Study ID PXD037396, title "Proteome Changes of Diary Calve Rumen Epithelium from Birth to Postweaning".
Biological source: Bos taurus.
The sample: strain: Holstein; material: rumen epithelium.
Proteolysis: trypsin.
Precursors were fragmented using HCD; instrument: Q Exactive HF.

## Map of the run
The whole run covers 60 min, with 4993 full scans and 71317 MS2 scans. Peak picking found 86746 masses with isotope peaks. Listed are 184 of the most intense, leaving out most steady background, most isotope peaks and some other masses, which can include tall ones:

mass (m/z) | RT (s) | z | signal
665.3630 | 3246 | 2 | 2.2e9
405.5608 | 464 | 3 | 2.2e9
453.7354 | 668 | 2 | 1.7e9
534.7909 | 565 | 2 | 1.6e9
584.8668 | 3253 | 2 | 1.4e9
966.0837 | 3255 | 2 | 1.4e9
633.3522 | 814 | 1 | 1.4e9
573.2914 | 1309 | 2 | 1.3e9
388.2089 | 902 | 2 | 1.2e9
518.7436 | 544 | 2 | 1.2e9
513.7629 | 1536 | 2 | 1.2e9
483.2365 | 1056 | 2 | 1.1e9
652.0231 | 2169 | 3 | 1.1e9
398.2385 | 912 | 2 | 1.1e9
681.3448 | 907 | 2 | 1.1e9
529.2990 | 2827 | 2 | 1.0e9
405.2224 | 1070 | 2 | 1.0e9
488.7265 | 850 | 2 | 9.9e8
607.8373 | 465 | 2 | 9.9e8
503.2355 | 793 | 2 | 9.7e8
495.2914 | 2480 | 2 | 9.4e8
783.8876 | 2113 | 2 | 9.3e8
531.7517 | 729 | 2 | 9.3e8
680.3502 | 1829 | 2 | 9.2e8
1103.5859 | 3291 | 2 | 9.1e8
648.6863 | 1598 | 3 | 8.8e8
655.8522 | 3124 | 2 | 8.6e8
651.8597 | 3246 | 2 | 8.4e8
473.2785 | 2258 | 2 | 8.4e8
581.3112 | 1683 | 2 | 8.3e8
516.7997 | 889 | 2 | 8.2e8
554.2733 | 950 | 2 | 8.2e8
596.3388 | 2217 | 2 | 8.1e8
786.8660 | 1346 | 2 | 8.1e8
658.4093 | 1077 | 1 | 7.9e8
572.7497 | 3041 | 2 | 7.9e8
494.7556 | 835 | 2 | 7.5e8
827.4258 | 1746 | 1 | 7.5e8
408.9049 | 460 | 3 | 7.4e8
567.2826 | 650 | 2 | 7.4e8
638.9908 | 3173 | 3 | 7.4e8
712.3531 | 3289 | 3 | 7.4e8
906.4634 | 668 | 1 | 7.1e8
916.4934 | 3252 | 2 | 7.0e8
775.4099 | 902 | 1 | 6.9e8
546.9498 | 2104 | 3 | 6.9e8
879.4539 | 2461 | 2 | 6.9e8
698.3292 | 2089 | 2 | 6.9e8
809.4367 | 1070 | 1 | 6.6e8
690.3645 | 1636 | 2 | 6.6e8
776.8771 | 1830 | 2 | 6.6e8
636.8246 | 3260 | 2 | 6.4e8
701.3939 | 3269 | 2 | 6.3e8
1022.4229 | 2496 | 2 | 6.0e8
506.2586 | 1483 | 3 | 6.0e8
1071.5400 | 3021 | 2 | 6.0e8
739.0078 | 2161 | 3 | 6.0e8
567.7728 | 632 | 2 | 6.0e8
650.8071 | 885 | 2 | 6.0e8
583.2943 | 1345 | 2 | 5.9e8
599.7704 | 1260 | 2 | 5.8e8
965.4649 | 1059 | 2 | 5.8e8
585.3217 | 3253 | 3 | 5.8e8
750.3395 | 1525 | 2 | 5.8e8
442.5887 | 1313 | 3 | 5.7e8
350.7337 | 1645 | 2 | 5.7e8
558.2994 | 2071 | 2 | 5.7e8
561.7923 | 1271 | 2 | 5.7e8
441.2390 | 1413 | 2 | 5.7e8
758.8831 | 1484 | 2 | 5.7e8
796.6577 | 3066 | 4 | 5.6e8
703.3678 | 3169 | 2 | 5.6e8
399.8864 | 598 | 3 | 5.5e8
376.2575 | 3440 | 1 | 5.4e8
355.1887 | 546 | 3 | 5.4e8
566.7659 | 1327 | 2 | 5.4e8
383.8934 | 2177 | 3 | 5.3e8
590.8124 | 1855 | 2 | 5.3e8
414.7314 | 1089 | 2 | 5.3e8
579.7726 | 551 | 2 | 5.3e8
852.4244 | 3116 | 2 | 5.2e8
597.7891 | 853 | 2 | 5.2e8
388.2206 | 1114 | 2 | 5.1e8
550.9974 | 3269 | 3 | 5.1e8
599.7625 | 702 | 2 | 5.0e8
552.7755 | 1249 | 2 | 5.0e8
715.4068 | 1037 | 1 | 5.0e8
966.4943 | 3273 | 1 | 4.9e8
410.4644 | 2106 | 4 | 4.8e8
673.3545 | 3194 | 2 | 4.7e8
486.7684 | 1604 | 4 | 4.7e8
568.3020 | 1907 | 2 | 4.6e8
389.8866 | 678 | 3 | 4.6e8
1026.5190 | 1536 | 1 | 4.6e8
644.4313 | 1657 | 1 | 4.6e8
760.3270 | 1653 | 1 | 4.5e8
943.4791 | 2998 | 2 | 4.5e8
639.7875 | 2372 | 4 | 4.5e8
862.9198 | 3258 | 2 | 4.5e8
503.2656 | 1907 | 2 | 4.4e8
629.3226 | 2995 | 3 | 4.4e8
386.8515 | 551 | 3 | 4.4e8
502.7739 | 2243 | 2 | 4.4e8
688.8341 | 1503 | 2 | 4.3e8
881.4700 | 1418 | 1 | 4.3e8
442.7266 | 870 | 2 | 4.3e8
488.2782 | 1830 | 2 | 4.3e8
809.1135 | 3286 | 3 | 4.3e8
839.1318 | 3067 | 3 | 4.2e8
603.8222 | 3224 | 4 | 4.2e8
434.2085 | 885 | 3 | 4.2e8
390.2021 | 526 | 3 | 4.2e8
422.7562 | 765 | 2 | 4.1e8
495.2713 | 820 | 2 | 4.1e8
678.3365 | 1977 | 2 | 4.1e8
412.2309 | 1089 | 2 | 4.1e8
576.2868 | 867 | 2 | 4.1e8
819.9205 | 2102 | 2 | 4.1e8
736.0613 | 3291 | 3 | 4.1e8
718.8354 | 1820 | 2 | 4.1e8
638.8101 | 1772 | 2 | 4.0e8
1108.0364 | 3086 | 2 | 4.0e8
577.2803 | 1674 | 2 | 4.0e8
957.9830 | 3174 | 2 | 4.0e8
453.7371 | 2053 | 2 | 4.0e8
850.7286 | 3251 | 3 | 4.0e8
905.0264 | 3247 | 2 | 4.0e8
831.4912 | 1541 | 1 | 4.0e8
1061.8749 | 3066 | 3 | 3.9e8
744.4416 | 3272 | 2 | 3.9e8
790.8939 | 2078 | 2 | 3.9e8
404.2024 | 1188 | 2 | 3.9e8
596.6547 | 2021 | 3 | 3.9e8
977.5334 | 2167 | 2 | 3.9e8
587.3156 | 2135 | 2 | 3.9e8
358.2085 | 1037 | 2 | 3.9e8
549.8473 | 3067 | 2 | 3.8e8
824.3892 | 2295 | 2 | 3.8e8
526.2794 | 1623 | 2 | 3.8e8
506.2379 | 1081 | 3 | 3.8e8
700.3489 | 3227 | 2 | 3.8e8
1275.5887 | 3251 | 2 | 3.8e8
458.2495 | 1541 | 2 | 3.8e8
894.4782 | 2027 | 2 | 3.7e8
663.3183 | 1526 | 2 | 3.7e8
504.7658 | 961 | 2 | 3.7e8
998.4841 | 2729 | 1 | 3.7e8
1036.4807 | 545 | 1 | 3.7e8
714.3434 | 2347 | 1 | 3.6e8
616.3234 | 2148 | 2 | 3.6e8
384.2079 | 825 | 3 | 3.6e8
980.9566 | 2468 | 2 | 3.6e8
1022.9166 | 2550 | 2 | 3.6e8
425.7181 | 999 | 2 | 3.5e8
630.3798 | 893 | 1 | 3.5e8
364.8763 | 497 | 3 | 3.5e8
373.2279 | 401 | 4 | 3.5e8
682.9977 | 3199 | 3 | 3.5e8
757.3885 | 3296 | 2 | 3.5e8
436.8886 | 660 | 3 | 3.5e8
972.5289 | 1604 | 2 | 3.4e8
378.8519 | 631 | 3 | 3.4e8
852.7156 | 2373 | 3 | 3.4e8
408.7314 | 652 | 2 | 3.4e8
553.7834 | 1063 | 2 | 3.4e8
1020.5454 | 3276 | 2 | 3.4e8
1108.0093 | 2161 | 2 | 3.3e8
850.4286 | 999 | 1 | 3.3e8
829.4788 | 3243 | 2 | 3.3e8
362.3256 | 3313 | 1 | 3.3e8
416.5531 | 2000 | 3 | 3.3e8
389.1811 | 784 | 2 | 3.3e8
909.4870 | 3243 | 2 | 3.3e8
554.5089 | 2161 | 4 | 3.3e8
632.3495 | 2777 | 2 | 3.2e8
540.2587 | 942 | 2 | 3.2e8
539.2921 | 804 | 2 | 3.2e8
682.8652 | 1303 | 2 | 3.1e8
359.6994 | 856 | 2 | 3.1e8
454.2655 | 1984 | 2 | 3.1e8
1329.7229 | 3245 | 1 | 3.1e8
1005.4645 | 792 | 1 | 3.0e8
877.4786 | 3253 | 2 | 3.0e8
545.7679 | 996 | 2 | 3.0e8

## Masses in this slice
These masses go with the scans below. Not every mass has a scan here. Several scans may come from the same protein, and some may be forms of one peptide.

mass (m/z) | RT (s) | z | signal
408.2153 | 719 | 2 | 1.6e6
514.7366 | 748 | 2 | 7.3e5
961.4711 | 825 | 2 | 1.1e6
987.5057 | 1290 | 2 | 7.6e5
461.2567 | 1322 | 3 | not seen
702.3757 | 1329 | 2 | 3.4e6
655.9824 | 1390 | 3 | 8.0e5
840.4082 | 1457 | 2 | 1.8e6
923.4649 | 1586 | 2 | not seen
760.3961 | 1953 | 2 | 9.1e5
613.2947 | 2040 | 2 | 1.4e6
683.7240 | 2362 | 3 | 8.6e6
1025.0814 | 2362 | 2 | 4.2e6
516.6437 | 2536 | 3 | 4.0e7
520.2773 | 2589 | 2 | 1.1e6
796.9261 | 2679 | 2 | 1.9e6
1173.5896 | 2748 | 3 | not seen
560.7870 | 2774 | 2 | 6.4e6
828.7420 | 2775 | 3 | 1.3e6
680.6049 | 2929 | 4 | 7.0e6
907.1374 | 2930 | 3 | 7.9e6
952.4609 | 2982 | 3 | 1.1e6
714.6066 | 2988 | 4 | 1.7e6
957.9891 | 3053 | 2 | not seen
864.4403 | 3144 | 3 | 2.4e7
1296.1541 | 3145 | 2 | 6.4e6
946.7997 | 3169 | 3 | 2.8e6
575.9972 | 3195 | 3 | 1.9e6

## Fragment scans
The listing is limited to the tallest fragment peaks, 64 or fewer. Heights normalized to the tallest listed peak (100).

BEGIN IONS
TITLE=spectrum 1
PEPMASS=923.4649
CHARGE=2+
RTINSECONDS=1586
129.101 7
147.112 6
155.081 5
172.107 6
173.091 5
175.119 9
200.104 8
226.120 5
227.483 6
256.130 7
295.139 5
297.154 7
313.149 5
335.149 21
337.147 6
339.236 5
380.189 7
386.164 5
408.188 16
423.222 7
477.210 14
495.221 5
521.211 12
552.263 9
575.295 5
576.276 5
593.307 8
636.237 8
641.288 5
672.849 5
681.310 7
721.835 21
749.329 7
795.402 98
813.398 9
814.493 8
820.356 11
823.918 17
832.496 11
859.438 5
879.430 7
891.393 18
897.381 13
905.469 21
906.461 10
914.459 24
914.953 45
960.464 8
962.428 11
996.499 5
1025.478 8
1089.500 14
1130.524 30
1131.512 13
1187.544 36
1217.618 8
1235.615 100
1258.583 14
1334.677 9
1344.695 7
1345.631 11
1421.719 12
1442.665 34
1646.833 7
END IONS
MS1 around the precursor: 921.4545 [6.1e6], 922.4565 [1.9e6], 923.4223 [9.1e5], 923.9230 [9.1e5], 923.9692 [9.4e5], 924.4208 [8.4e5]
Candidate: QAGPASVPLKSEEEFEK
Reliability: 99%
Protein: Protein disulfide-isomerase A3 (PDIA3, P38657)
Peak annotations: 147.112 is y1 | 423.222 is y3 | 552.263 is y4 | 681.310 is y5 | 897.381 is y7 | 1025.478 is y8 | 1235.615 is y10 | 1334.677 is y11 | 1421.719 is y12 | 795.402 is y14²⁺ | 1646.833 is y15 | 823.918 is y15²⁺ | 859.438 is y16²⁺ | 200.104 is b2 | 129.101 is y1-H2O | 1217.618 is y10-H2O | 337.147 is b4-NH3 | 408.188 is b5-NH3 | 495.221 is b6-NH3 | 593.307 is b7-H2O | 172.107 is a2 | 914.459 is precursor-H2O²⁺ | 914.953 is precursor-NH3²⁺ | 155.081 is internal GP | 226.120 is internal AGP | 256.130 is internal PAS | 297.154 is internal AGPA | 313.149 is internal GPAS

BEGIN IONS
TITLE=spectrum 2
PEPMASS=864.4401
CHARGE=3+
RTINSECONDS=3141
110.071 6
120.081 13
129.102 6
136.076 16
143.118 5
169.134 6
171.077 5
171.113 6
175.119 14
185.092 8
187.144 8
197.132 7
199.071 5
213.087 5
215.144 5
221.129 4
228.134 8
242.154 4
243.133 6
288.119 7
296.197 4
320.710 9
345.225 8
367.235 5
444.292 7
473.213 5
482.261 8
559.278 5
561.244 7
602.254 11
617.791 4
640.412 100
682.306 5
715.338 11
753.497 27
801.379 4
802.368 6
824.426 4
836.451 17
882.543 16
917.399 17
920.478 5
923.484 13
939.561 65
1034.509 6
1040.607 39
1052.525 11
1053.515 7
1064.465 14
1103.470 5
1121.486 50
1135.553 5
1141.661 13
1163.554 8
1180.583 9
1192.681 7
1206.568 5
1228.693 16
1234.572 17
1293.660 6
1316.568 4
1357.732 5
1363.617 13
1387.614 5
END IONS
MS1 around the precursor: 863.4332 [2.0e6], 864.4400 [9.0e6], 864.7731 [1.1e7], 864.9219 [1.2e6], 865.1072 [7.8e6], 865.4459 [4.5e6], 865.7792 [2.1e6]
Candidate: TFSHELSDFGLESTTGEIPVVAVR
Reliability: 99%
Protein: Protein disulfide-isomerase A3 (PDIA3, P38657)
Peak annotations: 175.119 is y1 | 345.225 is y3 | 444.292 is y4 | 640.412 is y6 | 320.710 is y6²⁺ | 753.497 is y7 | 882.543 is y8 | 939.561 is y9 | 1040.607 is y10 | 1141.661 is y11 | 1228.693 is y12 | 1357.732 is y13 | 473.213 is b4 | 602.254 is b5 | 715.338 is b6 | 802.368 is b7 | 917.399 is b8 | 1064.465 is b9 | 1121.486 is b10 | 561.244 is b10²⁺ | 1234.572 is b11 | 617.791 is b11²⁺ | 1363.617 is b12 | 682.306 is b12²⁺ | 1103.470 is b10-H2O | 221.129 is a2 | 143.118 is internal GL-CO | 171.113 is internal GL | 243.133 is internal EL | 288.119 is internal TGE | 296.197 is internal PVV | 367.235 is internal PVVA | 110.071 is imm. H | 120.081 is imm. F
Probably mixed in: TIKDFESVNTYLQESPASVFTSK/3 at m/z 864.43, with 482.261 is y4 | 836.451 is y8 | 923.484 is y9 | 1034.509 is b9 | 1052.525 is y10 | 1180.583 is y11 | 1293.660 is y12

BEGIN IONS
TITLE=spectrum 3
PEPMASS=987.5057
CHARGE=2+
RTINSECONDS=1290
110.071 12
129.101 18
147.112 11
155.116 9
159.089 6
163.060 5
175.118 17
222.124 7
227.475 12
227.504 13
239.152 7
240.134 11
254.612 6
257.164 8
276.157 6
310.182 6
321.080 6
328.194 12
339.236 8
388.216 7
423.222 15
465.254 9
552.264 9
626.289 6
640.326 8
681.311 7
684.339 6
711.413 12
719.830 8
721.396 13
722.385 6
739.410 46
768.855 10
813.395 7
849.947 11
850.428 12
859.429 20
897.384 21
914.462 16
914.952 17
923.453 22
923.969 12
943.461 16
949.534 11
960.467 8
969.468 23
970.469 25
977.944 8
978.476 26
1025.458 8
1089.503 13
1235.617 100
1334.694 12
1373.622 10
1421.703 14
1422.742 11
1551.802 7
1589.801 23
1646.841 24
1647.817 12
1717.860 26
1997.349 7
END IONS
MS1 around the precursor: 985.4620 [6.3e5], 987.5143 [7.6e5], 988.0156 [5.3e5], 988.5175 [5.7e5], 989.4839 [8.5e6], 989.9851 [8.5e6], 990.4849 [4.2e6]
Against scan 1, the neutral mass is about 128.08 Da heavier. Shared peaks include that scan's y4, y5, y7, y10, y11, y12, y15 and y16²⁺. Shifted by that mass: that scan's b2 to 328.194 (b3 here).
Candidate: KQAGPASVPLKSEEEFEK
Reliability: 99%
Protein: Protein disulfide-isomerase A3 (PDIA3, P38657)
Peak annotations: 147.112 is y1 | 276.157 is y2 | 423.222 is y3 | 552.264 is y4 | 681.311 is y5 | 897.384 is y7 | 1235.617 is y10 | 1334.694 is y11 | 1421.703 is y12 | 1589.801 is y14 | 1646.841 is y15 | 1717.860 is y16 | 859.429 is y16²⁺ | 923.453 is y17²⁺ | 257.164 is b2 | 328.194 is b3 | 739.410 is b8 | 949.534 is b10 | 1422.742 is b14 | 1551.802 is b15 | 849.947 is b16²⁺ | 914.462 is b17²⁺ | 129.101 is y1-H2O | 850.428 is y16-H2O²⁺ | 914.952 is y17-NH3²⁺ | 239.152 is b2-H2O | 240.134 is b2-NH3 | 310.182 is b3-H2O | 465.254 is b5-NH3 | 721.396 is b8-H2O | 722.385 is b8-NH3 | 711.413 is a8 | 339.236 is internal PLK

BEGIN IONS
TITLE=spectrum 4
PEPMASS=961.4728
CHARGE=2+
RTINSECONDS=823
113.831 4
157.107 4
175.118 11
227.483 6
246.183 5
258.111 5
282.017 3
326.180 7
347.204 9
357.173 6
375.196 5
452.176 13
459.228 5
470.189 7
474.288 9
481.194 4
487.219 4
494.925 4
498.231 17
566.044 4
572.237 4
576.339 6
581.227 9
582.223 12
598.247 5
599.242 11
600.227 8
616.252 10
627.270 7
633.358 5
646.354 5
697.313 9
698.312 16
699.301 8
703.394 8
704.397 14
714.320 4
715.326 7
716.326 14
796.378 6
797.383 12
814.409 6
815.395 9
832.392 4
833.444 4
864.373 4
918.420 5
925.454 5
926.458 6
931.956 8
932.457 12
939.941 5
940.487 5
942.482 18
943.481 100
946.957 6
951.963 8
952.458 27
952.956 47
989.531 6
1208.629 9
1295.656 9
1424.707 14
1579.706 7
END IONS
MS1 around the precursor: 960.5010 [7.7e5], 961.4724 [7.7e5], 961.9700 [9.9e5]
Candidate: RPEDESPPAAAATSGAAPAR
Reliability: 90%
Protein: Pro-apoptotic WT1 regulator (PAWR, A0AAA9SBK0)
Peak annotations: 175.118 is y1 | 943.481 is y11 | 1208.629 is y14 | 1295.656 is y15 | 1424.707 is y16 | 498.231 is b4 | 627.270 is b5 | 1579.706 is b17 | 157.107 is y1-H2O | 326.180 is y3-NH3 | 926.458 is y11-NH3 | 481.194 is b4-NH3 | 952.458 is precursor-H2O²⁺ | 952.956 is precursor-NH3²⁺

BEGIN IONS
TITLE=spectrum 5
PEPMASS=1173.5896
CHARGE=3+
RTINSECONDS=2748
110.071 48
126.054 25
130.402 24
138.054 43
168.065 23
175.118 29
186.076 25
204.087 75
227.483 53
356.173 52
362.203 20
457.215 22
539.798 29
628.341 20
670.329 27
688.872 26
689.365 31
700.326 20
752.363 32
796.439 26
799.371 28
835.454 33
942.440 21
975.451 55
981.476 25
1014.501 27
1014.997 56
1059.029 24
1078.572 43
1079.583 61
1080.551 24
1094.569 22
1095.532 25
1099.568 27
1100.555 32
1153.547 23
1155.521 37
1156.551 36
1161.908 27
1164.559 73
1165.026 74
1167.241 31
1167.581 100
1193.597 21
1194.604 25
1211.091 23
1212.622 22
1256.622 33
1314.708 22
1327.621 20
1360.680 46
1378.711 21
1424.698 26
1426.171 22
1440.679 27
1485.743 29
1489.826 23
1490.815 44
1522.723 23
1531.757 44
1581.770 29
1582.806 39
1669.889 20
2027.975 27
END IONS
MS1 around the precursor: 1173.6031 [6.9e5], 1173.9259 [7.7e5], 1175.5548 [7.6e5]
Candidate: FAHTNVESLVN[Deamidated]KYDDDGEGITLFRPSHLTNK
Reliability: 40%
Protein: Protein disulfide-isomerase A3 (PDIA3, P38657), if the peptide is right
Peak annotations: 362.203 is y3 | 796.439 is y7 | 1669.889 is y15 | 835.454 is y15²⁺ | 1211.091 is y21²⁺ | 1360.680 is y24²⁺ | 1531.757 is y27²⁺ | 356.173 is b3 | 457.215 is b4 | 670.329 is b6 | 799.371 is b7 | 1522.723 is b27²⁺ | 981.476 is b9-H2O | 1080.551 is b10-H2O | 1167.581 is precursor-H2O³⁺ | 110.071 is imm. H

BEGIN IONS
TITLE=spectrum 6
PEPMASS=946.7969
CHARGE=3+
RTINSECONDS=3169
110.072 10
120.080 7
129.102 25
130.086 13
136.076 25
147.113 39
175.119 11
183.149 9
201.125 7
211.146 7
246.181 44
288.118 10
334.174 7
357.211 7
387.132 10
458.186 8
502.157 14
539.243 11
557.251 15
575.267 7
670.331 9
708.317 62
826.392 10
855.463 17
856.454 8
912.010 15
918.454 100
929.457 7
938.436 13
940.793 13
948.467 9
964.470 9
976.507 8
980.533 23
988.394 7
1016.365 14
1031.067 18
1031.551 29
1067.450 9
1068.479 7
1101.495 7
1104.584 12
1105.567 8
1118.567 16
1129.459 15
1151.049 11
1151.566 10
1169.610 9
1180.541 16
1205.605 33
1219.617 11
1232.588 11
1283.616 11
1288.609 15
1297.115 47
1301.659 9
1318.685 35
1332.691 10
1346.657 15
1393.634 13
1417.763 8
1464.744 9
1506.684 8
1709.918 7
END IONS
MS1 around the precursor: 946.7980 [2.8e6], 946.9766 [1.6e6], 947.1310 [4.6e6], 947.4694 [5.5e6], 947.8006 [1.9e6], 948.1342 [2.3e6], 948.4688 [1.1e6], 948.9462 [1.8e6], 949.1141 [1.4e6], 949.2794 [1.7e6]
Candidate: C[Pyro-carbamidomethyl]KDDEFTHLYTLIVRPNNTYEVK
Reliability: 70%
Protein: Calreticulin (CALR, P52193), if the peptide is right
Peak annotations: 147.113 is y1 | 246.181 is y2 | 964.470 is y8 | 1709.918 is y14 | 855.463 is y14²⁺ | 912.010 is y15²⁺ | 980.533 is y16²⁺ | 1031.067 is y17²⁺ | 1104.584 is y18²⁺ | 387.132 is b3 | 502.157 is b4 | 1016.365 is b8 | 1129.459 is b9 | 1506.684 is b12 | 1151.049 is b19²⁺ | 1232.588 is b20²⁺ | 1297.115 is b21²⁺ | 1346.657 is b22²⁺ | 129.102 is y1-H2O | 130.086 is y1-NH3 | 357.211 is y3-H2O | 929.457 is b15-NH3²⁺ | 1288.609 is b21-NH3²⁺ | 940.793 is precursor-H2O³⁺ | 110.072 is imm. H | 120.080 is imm. F | 136.076 is imm. Y

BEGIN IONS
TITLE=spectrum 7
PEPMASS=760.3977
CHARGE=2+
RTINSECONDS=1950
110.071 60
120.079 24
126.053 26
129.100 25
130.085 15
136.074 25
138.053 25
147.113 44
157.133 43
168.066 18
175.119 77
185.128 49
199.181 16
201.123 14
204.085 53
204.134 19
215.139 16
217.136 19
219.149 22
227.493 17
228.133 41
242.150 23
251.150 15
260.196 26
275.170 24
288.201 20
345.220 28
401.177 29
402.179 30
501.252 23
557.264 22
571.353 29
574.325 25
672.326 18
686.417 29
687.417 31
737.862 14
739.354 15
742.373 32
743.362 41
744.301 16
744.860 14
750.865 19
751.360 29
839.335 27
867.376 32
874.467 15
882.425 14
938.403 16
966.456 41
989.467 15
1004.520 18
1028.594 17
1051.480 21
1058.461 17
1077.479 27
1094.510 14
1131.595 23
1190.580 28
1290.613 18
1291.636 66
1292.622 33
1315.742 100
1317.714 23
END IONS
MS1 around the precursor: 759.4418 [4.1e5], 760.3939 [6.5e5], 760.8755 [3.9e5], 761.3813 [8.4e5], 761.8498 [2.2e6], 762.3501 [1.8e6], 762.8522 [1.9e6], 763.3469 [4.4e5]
Candidate: ALAGLQVNYDEAQK
Reliability: 90%
Protein: Family with sequence similarity 185 member A (FAM185A, G3MX48)
Peak annotations: 147.113 is y1 | 275.170 is y2 | 867.376 is y7 | 966.456 is y8 | 1094.510 is y9 | 185.128 is b2 | 129.100 is y1-H2O | 130.085 is y1-NH3 | 1077.479 is y9-NH3 | 1190.580 is y10-NH3 | 157.133 is a2 | 136.074 is imm. Y

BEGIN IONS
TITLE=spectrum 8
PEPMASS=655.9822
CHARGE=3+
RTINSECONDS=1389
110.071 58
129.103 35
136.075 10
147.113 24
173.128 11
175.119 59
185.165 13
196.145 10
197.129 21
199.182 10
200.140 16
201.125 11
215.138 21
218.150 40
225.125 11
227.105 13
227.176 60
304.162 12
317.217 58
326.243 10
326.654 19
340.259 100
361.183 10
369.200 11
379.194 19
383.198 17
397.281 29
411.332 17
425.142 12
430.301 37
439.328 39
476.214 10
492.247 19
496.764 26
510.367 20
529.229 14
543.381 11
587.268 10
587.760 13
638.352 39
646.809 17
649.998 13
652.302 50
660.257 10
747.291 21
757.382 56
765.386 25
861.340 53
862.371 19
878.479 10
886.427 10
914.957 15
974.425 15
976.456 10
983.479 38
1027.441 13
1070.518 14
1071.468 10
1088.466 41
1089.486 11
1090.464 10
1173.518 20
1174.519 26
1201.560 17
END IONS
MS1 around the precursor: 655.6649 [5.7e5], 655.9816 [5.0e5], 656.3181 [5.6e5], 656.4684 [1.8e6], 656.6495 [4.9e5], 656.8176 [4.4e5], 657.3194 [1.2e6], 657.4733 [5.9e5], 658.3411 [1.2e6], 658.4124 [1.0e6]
Candidate: KVDDGHIININSMC[Carbamidomethyl]GHR
Reliability: 99%
Protein: Dehydrogenase/reductase SDR family member 11 (DHRS11, Q3ZBV9)
Peak annotations: 175.119 is y1 | 369.200 is y3 | 529.229 is y4 | 747.291 is y6 | 861.340 is y7 | 974.425 is y8 | 1088.466 is y9 | 1201.560 is y10 | 652.302 is b6 | 326.654 is b6²⁺ | 765.386 is b7 | 383.198 is b7²⁺ | 878.479 is b8 | 496.764 is b9²⁺ | 425.142 is internal DDGH | 110.071 is imm. H

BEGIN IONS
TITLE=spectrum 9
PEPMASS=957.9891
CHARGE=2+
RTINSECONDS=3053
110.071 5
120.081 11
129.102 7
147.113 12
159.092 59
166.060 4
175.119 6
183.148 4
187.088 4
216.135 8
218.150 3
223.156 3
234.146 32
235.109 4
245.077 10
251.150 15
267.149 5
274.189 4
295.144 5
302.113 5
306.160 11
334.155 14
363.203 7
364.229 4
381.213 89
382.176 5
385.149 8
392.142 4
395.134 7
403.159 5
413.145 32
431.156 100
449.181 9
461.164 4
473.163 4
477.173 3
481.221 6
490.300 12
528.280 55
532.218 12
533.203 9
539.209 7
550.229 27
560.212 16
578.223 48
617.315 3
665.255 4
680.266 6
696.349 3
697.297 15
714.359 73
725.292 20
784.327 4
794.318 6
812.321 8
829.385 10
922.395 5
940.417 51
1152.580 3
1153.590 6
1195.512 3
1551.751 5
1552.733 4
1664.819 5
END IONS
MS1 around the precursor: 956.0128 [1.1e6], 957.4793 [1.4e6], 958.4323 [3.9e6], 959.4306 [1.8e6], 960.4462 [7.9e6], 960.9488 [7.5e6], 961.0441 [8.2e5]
Candidate: IHLGQLEC[Carbamidomethyl]FSLGNLDAK
Reliability: 90%
Protein: GDP-mannose 4,6 dehydratase (GMDS, A0AAA9TUZ6)
Peak annotations: 147.113 is y1 | 218.150 is y2 | 617.315 is y6 | 1551.751 is y14 | 1664.819 is y15 | 251.150 is b2 | 364.229 is b3 | 129.102 is y1-H2O | 223.156 is a2 | 110.071 is imm. H | 120.081 is imm. F

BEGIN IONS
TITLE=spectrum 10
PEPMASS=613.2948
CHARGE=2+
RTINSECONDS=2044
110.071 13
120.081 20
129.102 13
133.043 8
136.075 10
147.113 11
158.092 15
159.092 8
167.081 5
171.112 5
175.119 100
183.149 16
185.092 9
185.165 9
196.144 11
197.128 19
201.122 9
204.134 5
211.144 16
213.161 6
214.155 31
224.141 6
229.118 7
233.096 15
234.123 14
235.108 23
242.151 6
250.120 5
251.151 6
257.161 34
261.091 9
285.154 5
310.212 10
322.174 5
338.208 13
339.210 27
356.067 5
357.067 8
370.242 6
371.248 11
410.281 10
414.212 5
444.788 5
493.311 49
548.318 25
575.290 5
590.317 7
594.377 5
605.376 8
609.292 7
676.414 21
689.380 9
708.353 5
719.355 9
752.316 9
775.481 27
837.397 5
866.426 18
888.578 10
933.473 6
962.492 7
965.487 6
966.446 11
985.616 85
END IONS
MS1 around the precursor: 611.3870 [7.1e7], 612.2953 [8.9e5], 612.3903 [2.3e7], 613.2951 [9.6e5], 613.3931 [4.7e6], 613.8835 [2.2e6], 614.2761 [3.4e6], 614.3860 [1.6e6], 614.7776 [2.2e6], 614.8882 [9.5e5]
Candidate: EMVFEDTNLK
Reliability: 90%
Protein: Tyrosine-protein phosphatase non-receptor type (PTPN1, A0AAA9TFV5)
Peak annotations: 147.113 is y1 | 590.317 is y5 | 719.355 is y6 | 866.426 is y7 | 965.487 is y8 | 261.091 is b2 | 129.102 is y1-H2O | 233.096 is a2 | 120.081 is imm. F
Probably mixed in: NFEEVAFDEK/2 at m/z 614.28, with 609.292 is y5 | 708.353 is y6 | 837.397 is y7 | 966.446 is y8

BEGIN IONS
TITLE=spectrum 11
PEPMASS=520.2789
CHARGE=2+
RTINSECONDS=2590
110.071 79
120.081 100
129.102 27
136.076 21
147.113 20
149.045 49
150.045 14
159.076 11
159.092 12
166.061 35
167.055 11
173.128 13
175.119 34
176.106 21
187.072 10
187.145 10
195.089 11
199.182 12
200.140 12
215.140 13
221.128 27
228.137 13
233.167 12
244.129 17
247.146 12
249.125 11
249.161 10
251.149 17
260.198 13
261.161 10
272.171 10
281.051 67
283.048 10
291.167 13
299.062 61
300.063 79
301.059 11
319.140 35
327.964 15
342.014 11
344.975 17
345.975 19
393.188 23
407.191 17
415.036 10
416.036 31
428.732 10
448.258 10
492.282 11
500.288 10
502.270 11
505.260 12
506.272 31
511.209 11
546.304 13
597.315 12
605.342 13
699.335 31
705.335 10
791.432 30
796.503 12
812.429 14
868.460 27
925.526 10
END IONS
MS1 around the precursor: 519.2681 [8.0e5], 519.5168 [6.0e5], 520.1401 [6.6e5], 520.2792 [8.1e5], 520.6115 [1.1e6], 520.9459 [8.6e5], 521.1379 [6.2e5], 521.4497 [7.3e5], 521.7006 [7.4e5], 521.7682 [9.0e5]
Candidate: FTTLEGMLK
Reliability: 98%
Protein: Zinc finger protein ZPR1 (ZNF259, Q2TBX0)
Peak annotations: 147.113 is y1 | 260.198 is y2 | 448.258 is y4 | 791.432 is y7 | 249.125 is b2 | 129.102 is y1-H2O | 221.128 is a2 | 120.081 is imm. F

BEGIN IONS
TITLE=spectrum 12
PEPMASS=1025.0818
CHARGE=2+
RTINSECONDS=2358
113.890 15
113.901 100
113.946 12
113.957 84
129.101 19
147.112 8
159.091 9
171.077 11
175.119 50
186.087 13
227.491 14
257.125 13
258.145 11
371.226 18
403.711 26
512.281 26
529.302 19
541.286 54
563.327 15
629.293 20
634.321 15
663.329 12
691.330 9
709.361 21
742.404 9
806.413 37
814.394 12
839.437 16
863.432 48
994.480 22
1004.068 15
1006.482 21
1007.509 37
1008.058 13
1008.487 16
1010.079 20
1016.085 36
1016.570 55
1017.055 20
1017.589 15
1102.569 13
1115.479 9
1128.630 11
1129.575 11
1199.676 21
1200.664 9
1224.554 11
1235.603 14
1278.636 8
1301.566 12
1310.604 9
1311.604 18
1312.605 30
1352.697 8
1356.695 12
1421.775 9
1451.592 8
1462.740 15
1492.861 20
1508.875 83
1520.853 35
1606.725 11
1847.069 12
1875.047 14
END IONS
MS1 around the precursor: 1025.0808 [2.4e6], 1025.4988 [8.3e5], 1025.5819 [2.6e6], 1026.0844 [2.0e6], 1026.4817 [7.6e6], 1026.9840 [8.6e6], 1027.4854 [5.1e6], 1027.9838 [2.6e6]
Candidate: GQAAGRPLVASVSLNVPASVR
Reliability: 90%
Protein: Cytochrome b-c1 complex subunit Rieske, mitochondrial (UQCRFS1, P13272)
Peak annotations: 175.119 is y1 | 529.302 is y5 | 1128.630 is y11 | 1199.676 is y12 | 1508.875 is y15 | 186.087 is b2 | 257.125 is b3 | 541.286 is b6 | 1421.775 is b15 | 1520.853 is b16 | 1875.047 is b20 | 512.281 is y5-NH3 | 1847.069 is y19-NH3 | 1492.861 is a16 | 1016.085 is precursor-H2O²⁺ | 1016.570 is precursor-NH3²⁺ | 258.145 is internal VAS

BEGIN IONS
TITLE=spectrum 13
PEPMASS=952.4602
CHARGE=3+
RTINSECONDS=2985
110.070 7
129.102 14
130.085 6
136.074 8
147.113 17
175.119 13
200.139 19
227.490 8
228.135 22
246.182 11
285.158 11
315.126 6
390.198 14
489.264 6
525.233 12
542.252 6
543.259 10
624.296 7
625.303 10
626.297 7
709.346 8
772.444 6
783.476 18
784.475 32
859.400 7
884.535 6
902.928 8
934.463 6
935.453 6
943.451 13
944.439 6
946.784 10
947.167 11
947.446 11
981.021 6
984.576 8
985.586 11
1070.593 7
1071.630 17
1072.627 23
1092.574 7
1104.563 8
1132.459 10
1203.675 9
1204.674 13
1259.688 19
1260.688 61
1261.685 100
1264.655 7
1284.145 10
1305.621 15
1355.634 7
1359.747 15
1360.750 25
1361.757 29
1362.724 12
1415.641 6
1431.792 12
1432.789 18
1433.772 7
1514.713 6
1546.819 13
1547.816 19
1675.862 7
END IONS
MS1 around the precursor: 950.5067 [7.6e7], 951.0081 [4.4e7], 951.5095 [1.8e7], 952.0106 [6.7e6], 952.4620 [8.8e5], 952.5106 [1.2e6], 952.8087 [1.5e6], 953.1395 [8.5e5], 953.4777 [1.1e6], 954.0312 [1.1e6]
Candidate: C[Carbamidomethyl]KDDEFTHLYTLIVRPNNTYEVK
Reliability: 60%
Protein: Calreticulin (CALR, P52193), if the peptide is right
Peak annotations: 147.113 is y1 | 246.182 is y2 | 1284.145 is y21²⁺ | 1305.621 is b21²⁺ | 129.102 is y1-H2O | 130.085 is y1-NH3 | 947.446 is y8-NH3 | 859.400 is b14-H2O²⁺ | 946.784 is precursor-NH3³⁺ | 110.070 is imm. H | 136.074 is imm. Y

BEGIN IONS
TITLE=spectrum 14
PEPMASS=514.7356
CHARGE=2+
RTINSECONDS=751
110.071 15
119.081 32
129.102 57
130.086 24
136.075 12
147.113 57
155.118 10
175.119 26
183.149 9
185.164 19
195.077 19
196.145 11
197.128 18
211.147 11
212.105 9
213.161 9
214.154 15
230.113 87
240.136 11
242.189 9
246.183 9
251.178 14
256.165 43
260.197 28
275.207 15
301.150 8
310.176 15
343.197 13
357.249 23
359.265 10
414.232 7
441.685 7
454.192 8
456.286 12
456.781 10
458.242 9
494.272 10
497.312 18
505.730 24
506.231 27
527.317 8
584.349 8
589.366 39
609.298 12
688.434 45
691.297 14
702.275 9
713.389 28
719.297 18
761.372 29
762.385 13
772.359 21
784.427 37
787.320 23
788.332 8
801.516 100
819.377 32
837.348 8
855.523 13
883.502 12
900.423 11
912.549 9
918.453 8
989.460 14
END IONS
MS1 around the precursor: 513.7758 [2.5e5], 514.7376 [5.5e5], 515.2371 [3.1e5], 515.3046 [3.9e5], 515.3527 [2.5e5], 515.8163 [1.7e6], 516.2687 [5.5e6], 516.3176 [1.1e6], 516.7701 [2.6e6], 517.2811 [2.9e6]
Candidate: QIDNPEYK plus a sodium ion in place of a proton (+21.982 Da), site not determined
Reliability: 75%
Protein: Calreticulin (CALR, P52193), if the peptide is right
Peak annotations: 147.113 is y1 | 310.176 is y2 | 787.320 is y6 | 719.297 is b6 | 129.102 is y1-H2O | 130.086 is y1-NH3 | 454.192 is b4-NH3 | 702.275 is b6-NH3 | 214.154 is a2 | 691.297 is a6 | 505.730 is precursor-H2O²⁺ | 136.075 is imm. Y | 506.231 is precursor-H2O²⁺ isotope

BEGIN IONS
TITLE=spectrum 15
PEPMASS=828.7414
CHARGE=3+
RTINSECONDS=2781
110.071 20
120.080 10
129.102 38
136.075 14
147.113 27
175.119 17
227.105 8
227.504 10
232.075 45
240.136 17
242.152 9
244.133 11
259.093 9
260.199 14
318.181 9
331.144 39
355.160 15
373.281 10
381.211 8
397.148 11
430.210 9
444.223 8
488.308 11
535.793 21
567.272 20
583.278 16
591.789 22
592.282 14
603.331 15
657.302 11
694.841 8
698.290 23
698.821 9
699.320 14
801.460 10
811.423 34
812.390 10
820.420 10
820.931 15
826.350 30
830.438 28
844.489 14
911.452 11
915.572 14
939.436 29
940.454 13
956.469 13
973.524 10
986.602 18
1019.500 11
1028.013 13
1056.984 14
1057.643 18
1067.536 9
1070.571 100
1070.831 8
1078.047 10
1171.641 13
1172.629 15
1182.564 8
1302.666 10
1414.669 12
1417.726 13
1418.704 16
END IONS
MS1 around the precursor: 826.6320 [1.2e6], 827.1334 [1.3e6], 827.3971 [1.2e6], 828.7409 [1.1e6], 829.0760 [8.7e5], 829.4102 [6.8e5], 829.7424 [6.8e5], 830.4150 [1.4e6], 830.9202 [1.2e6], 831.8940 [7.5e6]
Candidate: AC[Carbamidomethyl]VVHGSDLKDMTPEQLDDILK
Reliability: 99%
Protein: Sodium/potassium-transporting ATPase subunit alpha-1 (ATP1A1, Q08DA1)
Peak annotations: 147.113 is y1 | 260.199 is y2 | 373.281 is y3 | 488.308 is y4 | 603.331 is y5 | 844.489 is y7 | 973.524 is y8 | 1070.571 is y9 | 535.793 is y9²⁺ | 1171.641 is y10 | 1302.666 is y11 | 1028.013 is y18²⁺ | 232.075 is b2 | 331.144 is b3 | 430.210 is b4 | 567.272 is b5 | 826.350 is b8 | 939.436 is b9 | 1067.536 is b10 | 1182.564 is b11 | 591.789 is b11²⁺ | 657.302 is b12²⁺ | 1414.669 is b13 | 129.102 is y1-H2O | 820.931 is y14-H2O²⁺ | 1019.500 is y18-NH3²⁺ | 583.278 is b11-NH3²⁺ | 698.821 is b13-H2O²⁺ | 699.320 is b13-NH3²⁺ | 227.105 is internal PE | 242.152 is internal QL | 355.160 is internal PEQ | 397.148 is internal HGSD | 110.071 is imm. H

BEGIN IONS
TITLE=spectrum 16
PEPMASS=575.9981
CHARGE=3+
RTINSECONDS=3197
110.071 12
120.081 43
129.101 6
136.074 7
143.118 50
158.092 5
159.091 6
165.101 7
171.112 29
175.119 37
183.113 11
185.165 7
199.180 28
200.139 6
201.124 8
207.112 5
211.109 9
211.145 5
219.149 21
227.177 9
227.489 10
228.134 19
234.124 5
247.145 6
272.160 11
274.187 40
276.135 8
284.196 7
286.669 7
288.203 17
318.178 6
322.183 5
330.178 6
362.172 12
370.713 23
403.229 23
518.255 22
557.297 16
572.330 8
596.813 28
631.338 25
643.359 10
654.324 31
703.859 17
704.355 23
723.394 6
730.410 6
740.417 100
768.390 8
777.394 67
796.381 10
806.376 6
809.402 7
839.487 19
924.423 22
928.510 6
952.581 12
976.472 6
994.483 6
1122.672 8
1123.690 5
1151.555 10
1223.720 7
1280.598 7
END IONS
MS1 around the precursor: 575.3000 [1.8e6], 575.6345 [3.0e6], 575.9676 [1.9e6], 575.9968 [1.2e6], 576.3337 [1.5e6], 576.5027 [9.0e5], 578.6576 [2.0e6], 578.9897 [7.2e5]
Candidate: LNFQTGLLVPAHIFR
Reliability: 99%
Protein: Fibulin-2 (FBLN2, E1BEB4)
Peak annotations: 175.119 is y1 | 322.183 is y2 | 572.330 is y4 | 286.669 is y4²⁺ | 643.359 is y5 | 740.417 is y6 | 370.713 is y6²⁺ | 839.487 is y7 | 952.581 is y8 | 1122.672 is y10 | 1223.720 is y11 | 228.134 is b2 | 158.092 is y1-NH3 | 723.394 is y6-NH3 | 211.109 is b2-NH3 | 200.139 is a2 | 272.160 is internal TGL | 284.196 is internal GLL | 110.071 is imm. H | 120.081 is imm. F

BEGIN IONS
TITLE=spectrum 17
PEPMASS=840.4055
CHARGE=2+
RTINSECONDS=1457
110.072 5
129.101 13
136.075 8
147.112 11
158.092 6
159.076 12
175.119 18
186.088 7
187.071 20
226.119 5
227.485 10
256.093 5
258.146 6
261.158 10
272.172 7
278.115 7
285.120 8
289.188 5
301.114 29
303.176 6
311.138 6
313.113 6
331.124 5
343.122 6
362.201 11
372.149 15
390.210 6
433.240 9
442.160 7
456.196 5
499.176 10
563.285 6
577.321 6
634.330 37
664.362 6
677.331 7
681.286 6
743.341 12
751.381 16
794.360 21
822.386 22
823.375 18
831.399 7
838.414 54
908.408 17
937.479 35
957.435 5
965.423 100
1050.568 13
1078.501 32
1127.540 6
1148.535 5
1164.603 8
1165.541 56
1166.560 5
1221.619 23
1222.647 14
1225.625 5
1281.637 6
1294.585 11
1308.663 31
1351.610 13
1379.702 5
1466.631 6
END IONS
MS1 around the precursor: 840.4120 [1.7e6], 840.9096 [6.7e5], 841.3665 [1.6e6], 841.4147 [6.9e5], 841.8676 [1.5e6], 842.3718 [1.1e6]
Candidate: DANASGNLVSSSSTLEK
Reliability: 99%
Protein: Pro-apoptotic WT1 regulator (PAWR, A0AAA9SBK0)
Peak annotations: 147.112 is y1 | 577.321 is y5 | 664.362 is y6 | 751.381 is y7 | 838.414 is y8 | 937.479 is y9 | 1050.568 is y10 | 1164.603 is y11 | 1221.619 is y12 | 1308.663 is y13 | 1379.702 is y14 | 187.071 is b2 | 301.114 is b3 | 372.149 is b4 | 743.341 is b8 | 129.101 is y1-H2O | 258.146 is y2-H2O | 442.160 is b5-NH3 | 499.176 is b6-NH3 | 159.076 is a2 | 831.399 is precursor-H2O²⁺
Probably mixed in: AGSDGESIGNC[Carbamidomethyl]PFSQR/2 at m/z 841.36, with 175.119 is y1 | 303.176 is y2 | 331.124 is b4 | 390.210 is y3 | 634.330 is y5 | 794.360 is y6 | 908.408 is y7 | 965.423 is y8 | 1078.501 is y9 | 1165.541 is y10 | 1294.585 is y11 | 1351.610 is y12 | 1466.631 is y13

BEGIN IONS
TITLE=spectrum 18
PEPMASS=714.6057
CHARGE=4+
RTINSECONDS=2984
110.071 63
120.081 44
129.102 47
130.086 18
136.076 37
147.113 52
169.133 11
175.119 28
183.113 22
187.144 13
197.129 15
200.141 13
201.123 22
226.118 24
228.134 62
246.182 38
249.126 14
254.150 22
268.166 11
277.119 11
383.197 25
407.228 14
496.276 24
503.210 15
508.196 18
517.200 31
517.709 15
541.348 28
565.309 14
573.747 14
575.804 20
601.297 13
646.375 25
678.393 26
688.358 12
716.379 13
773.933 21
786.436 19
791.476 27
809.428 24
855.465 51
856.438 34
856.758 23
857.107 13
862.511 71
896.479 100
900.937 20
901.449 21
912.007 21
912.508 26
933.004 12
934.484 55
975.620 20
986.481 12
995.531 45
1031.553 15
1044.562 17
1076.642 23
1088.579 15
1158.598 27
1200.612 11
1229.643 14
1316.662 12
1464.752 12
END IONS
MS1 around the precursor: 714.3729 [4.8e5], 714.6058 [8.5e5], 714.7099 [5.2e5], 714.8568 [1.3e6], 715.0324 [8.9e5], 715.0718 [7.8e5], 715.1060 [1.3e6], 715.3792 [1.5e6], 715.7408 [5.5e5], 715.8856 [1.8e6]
Candidate: C[Carbamidomethyl]KDDEFTHLYTLIVRPNNTYEVK
Reliability: 90%
Protein: Calreticulin (CALR, P52193)
Peak annotations: 147.113 is y1 | 246.182 is y2 | 773.933 is y13²⁺ | 855.465 is y14²⁺ | 912.007 is y15²⁺ | 856.438 is y21³⁺ | 573.747 is b9²⁺ | 129.102 is y1-H2O | 130.086 is y1-NH3 | 508.196 is b8-H2O²⁺ | 986.481 is b16-NH3²⁺ | 110.071 is imm. H | 120.081 is imm. F | 136.076 is imm. Y | 912.508 is y15²⁺ isotope

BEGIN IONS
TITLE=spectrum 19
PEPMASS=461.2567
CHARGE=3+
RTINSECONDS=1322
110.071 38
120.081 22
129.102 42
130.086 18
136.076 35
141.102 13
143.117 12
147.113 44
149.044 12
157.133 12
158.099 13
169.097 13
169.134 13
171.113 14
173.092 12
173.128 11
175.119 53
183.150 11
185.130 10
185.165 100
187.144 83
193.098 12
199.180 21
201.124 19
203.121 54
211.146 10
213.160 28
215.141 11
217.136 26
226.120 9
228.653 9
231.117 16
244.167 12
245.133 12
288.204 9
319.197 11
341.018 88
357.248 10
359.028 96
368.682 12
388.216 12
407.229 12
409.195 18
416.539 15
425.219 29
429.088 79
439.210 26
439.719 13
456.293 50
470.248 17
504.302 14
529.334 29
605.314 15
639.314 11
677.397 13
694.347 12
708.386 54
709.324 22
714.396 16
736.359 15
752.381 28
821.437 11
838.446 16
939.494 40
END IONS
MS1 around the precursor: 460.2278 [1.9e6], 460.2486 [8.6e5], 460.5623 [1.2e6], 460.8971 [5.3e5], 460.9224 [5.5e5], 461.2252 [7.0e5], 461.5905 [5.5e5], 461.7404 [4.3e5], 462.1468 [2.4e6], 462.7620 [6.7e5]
Candidate: VIMVTGDHPITAK
Reliability: 99%
Protein: Sodium/potassium-transporting ATPase subunit alpha-1 (ATP1A1, Q08DA1) (or a close relative)
Peak annotations: 147.113 is y1 | 319.197 is y3 | 529.334 is y5 | 838.446 is y8 | 939.494 is y9 | 470.248 is y9²⁺ | 213.160 is b2 | 129.102 is y1-H2O | 130.086 is y1-NH3 | 201.124 is y2-NH3 | 185.165 is a2 | 110.071 is imm. H

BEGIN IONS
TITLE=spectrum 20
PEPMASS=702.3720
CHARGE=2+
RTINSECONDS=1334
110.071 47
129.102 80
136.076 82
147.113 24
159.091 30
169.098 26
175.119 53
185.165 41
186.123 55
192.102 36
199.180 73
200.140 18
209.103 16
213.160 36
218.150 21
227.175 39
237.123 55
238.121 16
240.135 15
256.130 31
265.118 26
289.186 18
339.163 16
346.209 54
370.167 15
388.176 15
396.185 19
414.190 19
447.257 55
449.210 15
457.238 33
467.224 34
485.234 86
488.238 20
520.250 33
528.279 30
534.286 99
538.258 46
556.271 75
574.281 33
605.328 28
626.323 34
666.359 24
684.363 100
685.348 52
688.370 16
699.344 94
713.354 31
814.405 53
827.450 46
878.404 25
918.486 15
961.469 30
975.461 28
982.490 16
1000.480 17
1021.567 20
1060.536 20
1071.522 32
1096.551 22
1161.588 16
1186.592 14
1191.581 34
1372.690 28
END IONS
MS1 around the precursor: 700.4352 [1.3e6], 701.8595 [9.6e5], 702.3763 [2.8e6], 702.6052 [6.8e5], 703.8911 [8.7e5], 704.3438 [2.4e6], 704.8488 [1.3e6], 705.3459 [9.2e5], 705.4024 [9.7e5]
Candidate: VIMVTGDHPITAK plus a sodium ion in place of a proton (+21.982 Da), site not determined
Reliability: 40%
Protein: Sodium/potassium-transporting ATPase subunit alpha-1 (ATP1A1, Q08DA1) (or a close relative), if the peptide is right
Peak annotations: 147.113 is y1 | 218.150 is y2 | 961.469 is y9 | 1060.536 is y10 | 1191.581 is y11 | 213.160 is b2 | 1186.592 is b11 | 129.102 is y1-H2O | 200.140 is y2-H2O | 185.165 is a2 | 110.071 is imm. H

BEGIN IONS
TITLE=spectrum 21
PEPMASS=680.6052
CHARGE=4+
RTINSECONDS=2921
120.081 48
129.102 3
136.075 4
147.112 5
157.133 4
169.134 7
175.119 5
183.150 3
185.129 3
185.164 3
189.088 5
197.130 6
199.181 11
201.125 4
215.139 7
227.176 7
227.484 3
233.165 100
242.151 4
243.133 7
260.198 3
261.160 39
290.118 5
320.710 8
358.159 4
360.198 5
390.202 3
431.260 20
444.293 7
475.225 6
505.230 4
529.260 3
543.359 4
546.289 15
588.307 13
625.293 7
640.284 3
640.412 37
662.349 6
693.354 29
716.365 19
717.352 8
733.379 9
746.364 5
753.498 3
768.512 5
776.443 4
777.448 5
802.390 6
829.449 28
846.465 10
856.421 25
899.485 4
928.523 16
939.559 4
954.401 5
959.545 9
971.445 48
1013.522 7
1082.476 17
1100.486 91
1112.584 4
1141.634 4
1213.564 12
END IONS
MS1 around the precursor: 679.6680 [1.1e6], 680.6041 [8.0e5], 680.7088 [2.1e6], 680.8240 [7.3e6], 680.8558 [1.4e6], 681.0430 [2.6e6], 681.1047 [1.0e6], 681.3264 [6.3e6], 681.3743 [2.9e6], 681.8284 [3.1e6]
Against scan 2, the neutral mass is about 128.09 Da heavier. Shared peaks include that scan's y1, y4, y6, y6²⁺, y7 and y9. Shifted by that mass, divided by the ion's charge: scan 2's b10²⁺ to 625.293 (b11²⁺ here), b12²⁺ to 746.364 (b13²⁺ here).
Candidate: KTFSHELSDFGLESTTGEIPVVAVR
Reliability: 90%
Protein: Protein disulfide-isomerase A3 (PDIA3, P38657)
Peak annotations: 175.119 is y1 | 444.293 is y4 | 543.359 is y5 | 640.412 is y6 | 320.710 is y6²⁺ | 753.498 is y7 | 939.559 is y9 | 625.293 is b11²⁺ | 746.364 is b13²⁺ | 829.449 is y16-NH3²⁺ | 120.081 is imm. F
Probably mixed in: FLEDYFDGNLK/2 at m/z 680.82, with 147.112 is y1 | 260.198 is y2 | 261.160 is b2 | 390.202 is b3 | 431.260 is y4 | 505.230 is b4 | 546.289 is y5 | 693.354 is y6 | 856.421 is y7 | 971.445 is y8 | 1100.486 is y9 | 1213.564 is y10

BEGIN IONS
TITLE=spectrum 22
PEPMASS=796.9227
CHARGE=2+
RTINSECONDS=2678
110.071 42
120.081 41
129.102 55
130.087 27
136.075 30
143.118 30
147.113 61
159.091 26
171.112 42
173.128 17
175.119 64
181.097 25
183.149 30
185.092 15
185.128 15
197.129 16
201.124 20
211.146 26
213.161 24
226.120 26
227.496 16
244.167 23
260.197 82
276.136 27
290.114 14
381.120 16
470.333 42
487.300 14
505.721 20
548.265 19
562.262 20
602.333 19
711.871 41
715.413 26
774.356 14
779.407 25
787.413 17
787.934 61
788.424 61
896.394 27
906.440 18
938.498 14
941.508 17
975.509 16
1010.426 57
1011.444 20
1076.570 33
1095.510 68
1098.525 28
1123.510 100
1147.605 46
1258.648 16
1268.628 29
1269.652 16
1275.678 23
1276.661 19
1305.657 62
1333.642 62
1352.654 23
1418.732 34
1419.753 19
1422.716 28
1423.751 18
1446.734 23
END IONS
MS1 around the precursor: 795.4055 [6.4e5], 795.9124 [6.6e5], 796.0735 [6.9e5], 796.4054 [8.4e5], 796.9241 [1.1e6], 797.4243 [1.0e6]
Candidate: AVFQANQDNLPILK plus a sodium ion in place of a proton (+21.982 Da), site not determined
Reliability: 90%
Protein: Sodium/potassium-transporting ATPase subunit alpha-1 (ATP1A1, Q08DA1)
Peak annotations: 147.113 is y1 | 260.197 is y2 | 470.333 is y4 | 1076.570 is y9 | 1147.605 is y10 | 1275.678 is y11 | 711.871 is y12²⁺ | 171.112 is b2 | 896.394 is b8 | 1010.426 is b9 | 1123.510 is b10 | 1333.642 is b12 | 1446.734 is b13 | 129.102 is y1-H2O | 130.087 is y1-NH3 | 1258.648 is y11-NH3 | 143.118 is a2 | 1305.657 is a12 | 1418.732 is a13 | 183.149 is internal LP-CO | 211.146 is internal LP | 276.136 is internal FQ | 120.081 is imm. F

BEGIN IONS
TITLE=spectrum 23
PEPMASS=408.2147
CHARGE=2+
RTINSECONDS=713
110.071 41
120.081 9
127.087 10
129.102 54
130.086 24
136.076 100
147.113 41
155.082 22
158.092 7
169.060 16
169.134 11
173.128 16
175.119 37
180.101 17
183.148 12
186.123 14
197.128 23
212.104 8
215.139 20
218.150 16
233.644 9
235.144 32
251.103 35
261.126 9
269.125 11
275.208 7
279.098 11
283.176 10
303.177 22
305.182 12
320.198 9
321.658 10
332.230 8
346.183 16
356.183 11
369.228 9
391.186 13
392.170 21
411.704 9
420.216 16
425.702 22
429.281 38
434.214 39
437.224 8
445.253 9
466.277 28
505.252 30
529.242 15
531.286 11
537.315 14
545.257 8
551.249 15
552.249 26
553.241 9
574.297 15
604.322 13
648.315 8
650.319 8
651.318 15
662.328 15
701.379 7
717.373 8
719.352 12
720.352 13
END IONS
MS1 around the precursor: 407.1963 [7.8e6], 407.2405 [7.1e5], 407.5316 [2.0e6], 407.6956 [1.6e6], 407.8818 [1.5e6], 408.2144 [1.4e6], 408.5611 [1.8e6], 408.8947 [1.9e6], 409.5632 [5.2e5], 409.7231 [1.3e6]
Candidate: NPVIC[Carbamidomethyl]GR
Reliability: 90%
Protein: Fibulin-2 (FBLN2, E1BEB4)
Peak annotations: 175.119 is y1 | 392.170 is y3 | 505.252 is y4 | 604.322 is y5 | 701.379 is y6 | 212.104 is b2 | 158.092 is y1-NH3 | 283.176 is a3

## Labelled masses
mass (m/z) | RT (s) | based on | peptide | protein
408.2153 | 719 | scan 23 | NPVIC[Carbamidomethyl]GR | FBLN2
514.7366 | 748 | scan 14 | QIDNPEYK and a sodium ion in place of a proton (+21.982 Da), position not fixed by the fragments (uncertain) | CALR, if the peptide is right
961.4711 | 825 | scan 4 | RPEDESPPAAAATSGAAPAR | PAWR
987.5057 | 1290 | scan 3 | KQAGPASVPLKSEEEFEK | PDIA3
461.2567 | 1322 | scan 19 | VIMVTGDHPITAK | ATP1A1 (or a close relative)
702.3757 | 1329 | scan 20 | VIMVTGDHPITAK with a sodium ion in place of a proton (+21.982 Da) (unlocalised) (only a guess) | ATP1A1 (or a close relative), if the peptide is right
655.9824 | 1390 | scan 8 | KVDDGHIININSMC[Carbamidomethyl]GHR | DHRS11
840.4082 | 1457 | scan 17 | DANASGNLVSSSSTLEK | PAWR
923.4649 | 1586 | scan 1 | QAGPASVPLKSEEEFEK | PDIA3
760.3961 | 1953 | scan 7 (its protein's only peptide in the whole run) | ALAGLQVNYDEAQK | FAM185A (rests on one peptide)
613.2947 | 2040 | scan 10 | EMVFEDTNLK | PTPN1
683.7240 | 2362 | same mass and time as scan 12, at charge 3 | GQAAGRPLVASVSLNVPASVR | UQCRFS1
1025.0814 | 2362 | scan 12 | GQAAGRPLVASVSLNVPASVR | UQCRFS1
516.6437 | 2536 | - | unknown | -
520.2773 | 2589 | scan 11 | FTTLEGMLK | ZNF259
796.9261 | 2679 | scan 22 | AVFQANQDNLPILK with a sodium ion in place of a proton (+21.982 Da); the site is not settled | ATP1A1
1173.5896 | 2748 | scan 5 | FAHTNVESLVN[Deamidated]KYDDDGEGITLFRPSHLTNK (only a guess) | PDIA3, if the peptide is right
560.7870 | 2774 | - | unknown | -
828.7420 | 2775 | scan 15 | AC[Carbamidomethyl]VVHGSDLKDMTPEQLDDILK | ATP1A1
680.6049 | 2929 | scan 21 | KTFSHELSDFGLESTTGEIPVVAVR | PDIA3
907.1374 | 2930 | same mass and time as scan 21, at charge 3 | KTFSHELSDFGLESTTGEIPVVAVR | PDIA3
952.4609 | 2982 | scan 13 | C[Carbamidomethyl]KDDEFTHLYTLIVRPNNTYEVK (uncertain) | CALR, if the peptide is right
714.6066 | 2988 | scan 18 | C[Carbamidomethyl]KDDEFTHLYTLIVRPNNTYEVK | CALR
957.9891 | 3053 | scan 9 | IHLGQLEC[Carbamidomethyl]FSLGNLDAK | GMDS
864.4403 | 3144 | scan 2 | TFSHELSDFGLESTTGEIPVVAVR | PDIA3
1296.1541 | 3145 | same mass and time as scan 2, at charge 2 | TFSHELSDFGLESTTGEIPVVAVR | PDIA3
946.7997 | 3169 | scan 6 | C[Pyro-carbamidomethyl]KDDEFTHLYTLIVRPNNTYEVK (uncertain) | CALR, if the peptide is right
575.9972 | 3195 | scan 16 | LNFQTGLLVPAHIFR | FBLN2

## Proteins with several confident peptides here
- Scans 1, 2, 3 and 21: 4 peptides of Protein disulfide-isomerase A3 (PDIA3, P38657). These scans cover residues 130-147 and 305-329 of its 505 residues. Scan 5 may belong here too.
- Scans 4 and 17: 2 peptides of Pro-apoptotic WT1 regulator (PAWR, A0AAA9SBK0). These scans cover residues 108-127 and 258-274 of its 367 residues.
- Scans 15, 19 and 22: 3 peptides of Sodium/potassium-transporting ATPase subunit alpha-1 (ATP1A1, Q08DA1). These scans cover residues 429-442, 611-623 and 660-681 of its 1021 residues. 1 of the peptides could also come from a close relative. Scan 20 may belong here too.
- Scans 16 and 23: 2 peptides of Fibulin-2 (FBLN2, E1BEB4). These scans cover residues 862-868 and 1114-1128 of its 1207 residues.